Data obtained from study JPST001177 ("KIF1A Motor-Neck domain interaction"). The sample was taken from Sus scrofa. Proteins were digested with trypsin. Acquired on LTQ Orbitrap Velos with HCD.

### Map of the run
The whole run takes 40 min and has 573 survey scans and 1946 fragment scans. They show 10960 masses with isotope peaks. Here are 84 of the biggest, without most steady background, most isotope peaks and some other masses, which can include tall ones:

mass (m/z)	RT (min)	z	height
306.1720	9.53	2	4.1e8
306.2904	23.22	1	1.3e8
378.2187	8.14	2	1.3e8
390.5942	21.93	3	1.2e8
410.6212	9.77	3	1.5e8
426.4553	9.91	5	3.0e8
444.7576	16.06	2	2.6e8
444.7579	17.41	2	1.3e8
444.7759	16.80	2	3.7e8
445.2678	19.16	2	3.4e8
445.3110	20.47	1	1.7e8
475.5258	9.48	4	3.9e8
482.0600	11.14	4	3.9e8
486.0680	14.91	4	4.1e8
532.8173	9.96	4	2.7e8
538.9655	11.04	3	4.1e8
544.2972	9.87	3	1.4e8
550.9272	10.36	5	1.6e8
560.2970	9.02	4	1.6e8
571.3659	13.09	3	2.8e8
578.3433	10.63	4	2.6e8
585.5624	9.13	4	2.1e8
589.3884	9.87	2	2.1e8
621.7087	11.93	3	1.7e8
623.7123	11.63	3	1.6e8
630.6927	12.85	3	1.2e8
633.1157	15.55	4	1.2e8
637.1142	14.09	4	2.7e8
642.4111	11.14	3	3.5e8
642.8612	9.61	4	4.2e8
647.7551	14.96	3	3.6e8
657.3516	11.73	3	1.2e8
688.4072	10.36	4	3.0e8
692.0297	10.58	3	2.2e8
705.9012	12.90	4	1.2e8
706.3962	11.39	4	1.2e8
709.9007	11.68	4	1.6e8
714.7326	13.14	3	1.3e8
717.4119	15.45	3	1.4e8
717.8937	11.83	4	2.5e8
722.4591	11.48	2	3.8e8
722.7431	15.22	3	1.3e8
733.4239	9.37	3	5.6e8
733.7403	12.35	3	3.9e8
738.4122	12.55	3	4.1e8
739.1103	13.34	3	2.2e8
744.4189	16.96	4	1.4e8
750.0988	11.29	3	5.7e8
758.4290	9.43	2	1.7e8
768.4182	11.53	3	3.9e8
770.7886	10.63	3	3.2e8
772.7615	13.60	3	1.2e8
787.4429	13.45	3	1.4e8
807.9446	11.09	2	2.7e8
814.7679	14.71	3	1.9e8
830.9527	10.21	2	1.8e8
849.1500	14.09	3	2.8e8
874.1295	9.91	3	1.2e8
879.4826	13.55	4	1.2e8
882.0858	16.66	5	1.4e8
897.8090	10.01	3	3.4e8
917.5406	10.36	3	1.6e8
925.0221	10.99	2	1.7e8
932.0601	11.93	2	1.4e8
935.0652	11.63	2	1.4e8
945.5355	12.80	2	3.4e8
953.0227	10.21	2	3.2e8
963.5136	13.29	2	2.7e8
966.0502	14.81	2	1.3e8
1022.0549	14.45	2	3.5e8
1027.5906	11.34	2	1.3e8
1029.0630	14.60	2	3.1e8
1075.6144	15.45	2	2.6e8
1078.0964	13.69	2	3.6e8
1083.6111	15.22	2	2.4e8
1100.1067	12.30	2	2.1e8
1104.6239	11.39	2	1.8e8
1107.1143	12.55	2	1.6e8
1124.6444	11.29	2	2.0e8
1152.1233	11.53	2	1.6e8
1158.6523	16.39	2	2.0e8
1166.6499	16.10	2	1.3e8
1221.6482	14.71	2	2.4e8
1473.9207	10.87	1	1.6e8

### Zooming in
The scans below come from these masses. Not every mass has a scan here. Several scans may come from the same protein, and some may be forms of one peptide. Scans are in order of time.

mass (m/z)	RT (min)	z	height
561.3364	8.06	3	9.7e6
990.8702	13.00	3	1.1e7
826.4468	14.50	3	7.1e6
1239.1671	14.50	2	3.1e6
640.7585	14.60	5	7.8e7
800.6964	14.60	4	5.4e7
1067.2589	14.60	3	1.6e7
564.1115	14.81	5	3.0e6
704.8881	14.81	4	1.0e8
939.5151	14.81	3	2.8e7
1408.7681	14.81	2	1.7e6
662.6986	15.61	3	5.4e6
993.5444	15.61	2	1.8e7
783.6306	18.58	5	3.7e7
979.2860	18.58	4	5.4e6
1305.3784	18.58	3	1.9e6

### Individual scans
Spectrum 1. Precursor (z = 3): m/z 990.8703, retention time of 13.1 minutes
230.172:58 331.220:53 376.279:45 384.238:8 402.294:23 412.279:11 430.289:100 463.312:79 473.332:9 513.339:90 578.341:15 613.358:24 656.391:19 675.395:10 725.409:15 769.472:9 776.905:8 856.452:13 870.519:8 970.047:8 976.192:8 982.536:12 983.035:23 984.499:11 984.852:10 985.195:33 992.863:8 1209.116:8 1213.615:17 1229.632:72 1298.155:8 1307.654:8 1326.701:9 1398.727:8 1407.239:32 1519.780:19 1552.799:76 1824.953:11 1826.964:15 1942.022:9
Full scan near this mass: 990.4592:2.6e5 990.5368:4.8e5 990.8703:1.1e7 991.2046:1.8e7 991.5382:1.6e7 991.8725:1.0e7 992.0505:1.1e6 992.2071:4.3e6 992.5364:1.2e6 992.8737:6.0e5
Peak identities:
- y1+ +K[TMT6plex], 376.28
- y2+ +H, 513.34
- y8++, 613.36
- y19++, 1209.12
- b3+ +VQR, 384.24
- b22++, 1229.63
- b23++ +H, 1298.16
- p-H2O+++, 984.85
- p-NH3+++, 985.20
- cleaved tag, 230.17
Sequence: VQRAVC[Carbamidomethyl]MLSNTTAIAEAWARLDHK[TMT6plex]
Estimated confidence: 0.60
Alternative assignments: none close

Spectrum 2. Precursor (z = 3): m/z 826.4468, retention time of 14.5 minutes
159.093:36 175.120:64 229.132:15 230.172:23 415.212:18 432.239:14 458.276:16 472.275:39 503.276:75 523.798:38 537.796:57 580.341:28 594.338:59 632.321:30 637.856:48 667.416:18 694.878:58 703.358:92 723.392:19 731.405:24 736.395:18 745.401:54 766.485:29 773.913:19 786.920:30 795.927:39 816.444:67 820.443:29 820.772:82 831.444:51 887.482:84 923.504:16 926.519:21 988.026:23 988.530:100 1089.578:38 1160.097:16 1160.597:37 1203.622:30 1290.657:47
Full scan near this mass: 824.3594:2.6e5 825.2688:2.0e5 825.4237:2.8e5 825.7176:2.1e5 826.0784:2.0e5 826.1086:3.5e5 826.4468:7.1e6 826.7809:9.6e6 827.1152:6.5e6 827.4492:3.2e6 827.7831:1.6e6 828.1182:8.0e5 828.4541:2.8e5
Peak identities:
- y1+ +R, 175.12
- y3+ +WA, 432.24
- y4+ +A, 503.28
- y5+ +E, 632.32
- y6+ +A, 703.36
- y7+ +I, 816.44
- y8+ +A, 887.48
- y9+ +T, 988.53
- y10+ +T, 1089.58
- y11+ +N, 1203.62
- y12+ +S, 1290.66
- b6++, 472.28
- b7++ +M, 537.80
- b8++ +L, 594.34
- b9++ +S, 637.86
- b10++ +N, 694.88
- b11++ +T, 745.40
- b12++ +T, 795.93
- b13++ +A, 831.44
- b15++ +IA, 923.50
- b16++ +E, 988.03
- y2-NH3+, 229.13
- y3-NH3+, 415.21
- b4-NH3+, 667.42
- b5-NH3+, 766.49
- b6-NH3+, 926.52
- b11-H2O++, 736.40
- b12-H2O++, 786.92
- p-H2O+++, 820.44
- p-NH3+++, 820.77
- Imm-W, 159.09
- cleaved tag, 230.17
Sequence: [TMT6plex]-VQRAVC[Carbamidomethyl]MLSNTTAIAEAWAR
Estimated confidence: 0.99
Alternative assignments: none close

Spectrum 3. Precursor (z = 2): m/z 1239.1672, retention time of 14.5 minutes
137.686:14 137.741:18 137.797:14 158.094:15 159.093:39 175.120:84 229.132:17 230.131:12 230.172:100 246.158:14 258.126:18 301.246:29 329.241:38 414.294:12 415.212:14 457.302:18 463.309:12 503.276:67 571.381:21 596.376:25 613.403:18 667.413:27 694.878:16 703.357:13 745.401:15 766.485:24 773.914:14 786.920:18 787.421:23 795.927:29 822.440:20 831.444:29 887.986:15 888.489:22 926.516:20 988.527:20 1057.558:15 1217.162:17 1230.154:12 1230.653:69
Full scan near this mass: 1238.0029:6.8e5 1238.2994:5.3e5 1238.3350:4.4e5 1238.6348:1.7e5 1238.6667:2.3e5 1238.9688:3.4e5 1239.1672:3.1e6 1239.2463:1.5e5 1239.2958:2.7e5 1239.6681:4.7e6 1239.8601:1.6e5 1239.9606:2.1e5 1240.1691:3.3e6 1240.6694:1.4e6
Same neutral mass as scan 2, at another charge and at about the same time. Shared peaks include that scan's b10++, b11++, b12++, b13++, y1+, y4+, y6+ and y9+.
Peak identities:
- y1+ +R, 175.12
- y2+ +A, 246.16
- y4+ +AW, 503.28
- y6+ +AE, 703.36
- y9+ +TAI, 988.53
- b1+ +[TMT6plex]-V, 329.24
- b2+ +Q, 457.30
- b3+ +R, 613.40
- b10++, 694.88
- b11++ +T, 745.40
- b12++ +T, 795.93
- b13++ +A, 831.44
- b14++ +I, 887.99
- y1-NH3+, 158.09
- y2-NH3+, 229.13
- y3-NH3+, 415.21
- b3-NH3+, 596.38
- b4-NH3+, 667.41
- b5-NH3+, 766.49
- b6-NH3+, 926.52
- b7-NH3+, 1057.56
- b12-H2O++, 786.92
- b13-H2O++, 822.44
- a1+, 301.25
- p-H2O++, 1230.15
- p-NH3++, 1230.65
- AW-CO internal, 230.13
- AW internal, 258.13
- Imm-W, 159.09
- cleaved tag, 230.17
- b12-H2O++ iso1, 787.42
- b14++ iso1, 888.49
Sequence: [TMT6plex]-VQRAVC[Carbamidomethyl]MLSNTTAIAEAWAR
Estimated confidence: 0.99
Alternative assignments: none close

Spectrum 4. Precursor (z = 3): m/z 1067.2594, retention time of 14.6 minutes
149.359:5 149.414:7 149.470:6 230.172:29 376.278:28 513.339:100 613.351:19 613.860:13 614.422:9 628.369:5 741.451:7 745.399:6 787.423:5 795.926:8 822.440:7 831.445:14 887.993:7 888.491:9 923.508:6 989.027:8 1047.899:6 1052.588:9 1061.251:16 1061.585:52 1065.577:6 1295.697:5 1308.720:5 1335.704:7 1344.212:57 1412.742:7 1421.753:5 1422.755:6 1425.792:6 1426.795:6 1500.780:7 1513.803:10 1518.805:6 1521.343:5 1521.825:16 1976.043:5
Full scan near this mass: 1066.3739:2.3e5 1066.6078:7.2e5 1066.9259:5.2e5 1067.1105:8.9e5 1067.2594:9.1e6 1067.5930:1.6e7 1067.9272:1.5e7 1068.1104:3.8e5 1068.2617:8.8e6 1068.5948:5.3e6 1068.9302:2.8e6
Relative to scan 3, the neutral mass is about 722.44 Da heavier. The peaks in common include scan 3's b11++, b12++, b13++ and b14++. Shifted by that mass: scan 3's y6+ to 1425.79 (y10+ here).
Peak identities:
- y1+ +K[TMT6plex], 376.28
- y2+ +H, 513.34
- y3+ +D, 628.37
- y4+ +L, 741.45
- y10+, 1425.79
- b11++, 745.40
- b12++ +T, 795.93
- b13++ +A, 831.45
- b14++ +I, 887.99
- b15++ +A, 923.51
- b22++, 1344.21
- b23++ +H, 1412.74
- b13-H2O++, 822.44
- b22-NH3++, 1335.70
- p-H2O+++, 1061.25
- p-NH3+++, 1061.59
- cleaved tag, 230.17
- b14++ iso1, 888.49
- y10+ iso1, 1426.80
Sequence: [TMT6plex]-VQRAVC[Carbamidomethyl]MLSNTTAIAEAWARLDHK[TMT6plex]
Estimated confidence: 0.90
Alternative assignments: none close

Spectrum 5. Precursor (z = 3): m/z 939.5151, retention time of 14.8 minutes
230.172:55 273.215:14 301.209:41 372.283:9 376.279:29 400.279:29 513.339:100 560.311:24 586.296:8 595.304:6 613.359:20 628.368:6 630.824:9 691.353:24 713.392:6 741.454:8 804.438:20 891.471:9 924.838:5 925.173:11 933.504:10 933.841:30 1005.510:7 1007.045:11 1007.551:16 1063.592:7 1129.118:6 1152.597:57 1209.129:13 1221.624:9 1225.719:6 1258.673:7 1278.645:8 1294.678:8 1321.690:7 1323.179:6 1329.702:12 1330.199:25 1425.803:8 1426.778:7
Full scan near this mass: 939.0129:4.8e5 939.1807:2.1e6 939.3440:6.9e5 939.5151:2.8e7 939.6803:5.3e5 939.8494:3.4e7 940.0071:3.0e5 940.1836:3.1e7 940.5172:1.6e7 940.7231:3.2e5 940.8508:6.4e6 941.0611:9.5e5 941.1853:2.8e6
Relative to scan 4, this peptide measures about 383.23 Da lighter. Shared peaks include scan 4's y1+, y2+, y3+, y4+ and y10+. Moved by the same mass, divided by the ion's charge: that scan's b22++ to 1152.60 (b19++ here).
Peak identities:
- y1+ +K[TMT6plex], 376.28
- y2+ +H, 513.34
- y3+ +D, 628.37
- y4+ +L, 741.45
- y8+, 1225.72
- y8++, 613.36
- y10+ +AE, 1425.80
- y16++, 1007.05
- y17++ +L, 1063.59
- y18++ +M, 1129.12
- y19++ +C[Carbamidomethyl], 1209.13
- y20++ +V, 1258.67
- b1+ +[TMT6plex]-A, 301.21
- b2+ +V, 400.28
- b3+ +C[Carbamidomethyl], 560.31
- b4+ +M, 691.35
- b5+ +L, 804.44
- b6+ +S, 891.47
- b7+ +N, 1005.51
- b10+ +TTA, 1278.65
- b19++, 1152.60
- a1+, 273.22
- a2+, 372.28
- p-H2O+++, 933.50
- p-NH3+++, 933.84
- cleaved tag, 230.17
- y16++ iso1, 1007.55
Sequence: [TMT6plex]-AVC[Carbamidomethyl]MLSNTTAIAEAWARLDHK[TMT6plex]
Estimated confidence: 0.99
Alternative assignments: none close

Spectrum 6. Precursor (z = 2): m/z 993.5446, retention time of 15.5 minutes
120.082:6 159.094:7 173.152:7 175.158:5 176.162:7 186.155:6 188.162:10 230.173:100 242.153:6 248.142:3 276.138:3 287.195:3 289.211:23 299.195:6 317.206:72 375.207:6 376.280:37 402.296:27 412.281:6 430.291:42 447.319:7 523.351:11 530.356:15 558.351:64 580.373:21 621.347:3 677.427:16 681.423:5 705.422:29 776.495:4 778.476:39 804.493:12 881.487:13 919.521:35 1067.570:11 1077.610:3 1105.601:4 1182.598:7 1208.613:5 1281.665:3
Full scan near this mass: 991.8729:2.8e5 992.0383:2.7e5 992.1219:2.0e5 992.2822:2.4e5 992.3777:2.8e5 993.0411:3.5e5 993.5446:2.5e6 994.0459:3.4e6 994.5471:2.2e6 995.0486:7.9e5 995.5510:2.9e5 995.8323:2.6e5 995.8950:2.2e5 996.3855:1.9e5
Peak identities:
- y1+ +K[TMT6plex], 376.28
- y2+ +F, 523.35
- y3+ +G, 580.37
- y4+ +T, 681.42
- y5+ +P, 778.48
- y6+ +C, 881.49
- y7+ +W, 1067.57
- y8+ +D, 1182.60
- y9+ +V, 1281.67
- b1+ +[TMT6plex]-S, 317.21
- b2+ +I, 430.29
- b3+ +Q, 558.35
- b4+ +F, 705.42
- b5+ +V, 804.49
- b6+ +D, 919.52
- b7+ +W, 1105.60
- b8+ +C, 1208.61
- b2-H2O+, 412.28
- a1+, 289.21
- a2+, 402.30
- a3+, 530.36
- a4+, 677.43
- a5+, 776.50
- a7+, 1077.61
- IQ internal, 242.15
- QF-CO internal, 248.14
- QF internal, 276.14
- QFV internal, 375.21
- Imm-F, 120.08
- Imm-W, 159.09
- cleaved tag, 230.17
Sequence: [TMT6plex]-SIQFVDWCPTGFK[TMT6plex]
Estimated confidence: 0.99
Alternative assignments: none close

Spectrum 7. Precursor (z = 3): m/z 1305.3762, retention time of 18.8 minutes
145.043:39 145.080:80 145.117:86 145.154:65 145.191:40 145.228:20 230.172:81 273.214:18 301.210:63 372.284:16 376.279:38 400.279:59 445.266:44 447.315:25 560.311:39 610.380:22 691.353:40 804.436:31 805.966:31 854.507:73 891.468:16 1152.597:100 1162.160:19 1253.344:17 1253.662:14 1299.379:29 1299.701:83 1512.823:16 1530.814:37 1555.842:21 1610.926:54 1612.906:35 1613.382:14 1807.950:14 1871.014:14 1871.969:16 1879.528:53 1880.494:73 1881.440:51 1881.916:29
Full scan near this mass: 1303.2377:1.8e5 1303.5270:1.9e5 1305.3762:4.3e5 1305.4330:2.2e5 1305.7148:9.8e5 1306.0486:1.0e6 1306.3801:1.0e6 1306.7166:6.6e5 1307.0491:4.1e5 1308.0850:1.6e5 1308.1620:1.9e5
Against scan 5, the neutral mass is about 1097.58 Da heavier. Shared peaks include that scan's b1+, b2+, b3+, b4+, b5+, b6+, b19++ and y1+. Shifted by that mass, divided by the ion's charge: that scan's y2+ to 1610.93 (y9+ here), y8++ to 1162.16 (y15++ here), y16++ to 1555.84 (y23++ here).
Peak identities:
- y1+ +K[TMT6plex], 376.28
- y2+ +A, 447.32
- y3+ +Y, 610.38
- y5+ +LM, 854.51
- y9+, 1610.93
- y9++, 805.97
- y15++, 1162.16
- y23++, 1555.84
- b1+ +[TMT6plex]-A, 301.21
- b2+ +V, 400.28
- b3+ +C[Carbamidomethyl], 560.31
- b4+ +M, 691.35
- b5+ +L, 804.44
- b6+ +S, 891.47
- b19++, 1152.60
- b23++, 1530.81
- a1+, 273.21
- a2+, 372.28
- p-H2O+++, 1299.38
- p-NH3+++, 1299.70
- cleaved tag, 230.17
Sequence: [TMT6plex]-AVC[Carbamidomethyl]MLSNTTAIAEAWARLDHK[TMT6plex]FDLMYAK[TMT6plex]
Estimated confidence: 0.90
Alternative assignments: none close

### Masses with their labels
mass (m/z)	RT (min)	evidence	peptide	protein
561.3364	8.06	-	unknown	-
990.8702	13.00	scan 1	VQRAVC[Carbamidomethyl]MLSNTTAIAEAWARLDHK[TMT6plex] (uncertain)	TUBA1B (or a close relative), if the peptide is right
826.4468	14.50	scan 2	[TMT6plex]-VQRAVC[Carbamidomethyl]MLSNTTAIAEAWAR	TUBA1B (or a close relative)
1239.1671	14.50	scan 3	[TMT6plex]-VQRAVC[Carbamidomethyl]MLSNTTAIAEAWAR	TUBA1B (or a close relative)
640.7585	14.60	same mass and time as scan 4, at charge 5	[TMT6plex]-VQRAVC[Carbamidomethyl]MLSNTTAIAEAWARLDHK[TMT6plex]	TUBA1B (or a close relative)
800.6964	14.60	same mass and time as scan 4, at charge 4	[TMT6plex]-VQRAVC[Carbamidomethyl]MLSNTTAIAEAWARLDHK[TMT6plex]	TUBA1B (or a close relative)
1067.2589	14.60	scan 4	[TMT6plex]-VQRAVC[Carbamidomethyl]MLSNTTAIAEAWARLDHK[TMT6plex]	TUBA1B (or a close relative)
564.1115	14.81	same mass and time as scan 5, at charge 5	[TMT6plex]-AVC[Carbamidomethyl]MLSNTTAIAEAWARLDHK[TMT6plex]	TUBA1B (or a close relative)
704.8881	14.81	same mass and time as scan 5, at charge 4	[TMT6plex]-AVC[Carbamidomethyl]MLSNTTAIAEAWARLDHK[TMT6plex]	TUBA1B (or a close relative)
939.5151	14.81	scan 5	[TMT6plex]-AVC[Carbamidomethyl]MLSNTTAIAEAWARLDHK[TMT6plex]	TUBA1B (or a close relative)
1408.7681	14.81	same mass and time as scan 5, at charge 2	[TMT6plex]-AVC[Carbamidomethyl]MLSNTTAIAEAWARLDHK[TMT6plex]	TUBA1B (or a close relative)
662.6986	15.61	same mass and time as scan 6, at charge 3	[TMT6plex]-SIQFVDWCPTGFK[TMT6plex]	TUBA1B
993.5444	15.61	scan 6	[TMT6plex]-SIQFVDWCPTGFK[TMT6plex]	TUBA1B
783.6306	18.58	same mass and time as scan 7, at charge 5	[TMT6plex]-AVC[Carbamidomethyl]MLSNTTAIAEAWARLDHK[TMT6plex]FDLMYAK[TMT6plex]	TUBA1B (or a close relative)
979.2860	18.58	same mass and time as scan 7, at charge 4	[TMT6plex]-AVC[Carbamidomethyl]MLSNTTAIAEAWARLDHK[TMT6plex]FDLMYAK[TMT6plex]	TUBA1B (or a close relative)
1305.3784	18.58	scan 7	[TMT6plex]-AVC[Carbamidomethyl]MLSNTTAIAEAWARLDHK[TMT6plex]FDLMYAK[TMT6plex]	TUBA1B (or a close relative)

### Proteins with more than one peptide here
- Scans 2, 3, 4, 5, 6 and 7: 5 peptides of Tubulin alpha-1B chain (TUBA1B, Q2XVP4). These scans cover residues 340-352 and 371-401 of its 451 residues. 4 of the peptides could also come from a close relative. Scan 1 may belong here too.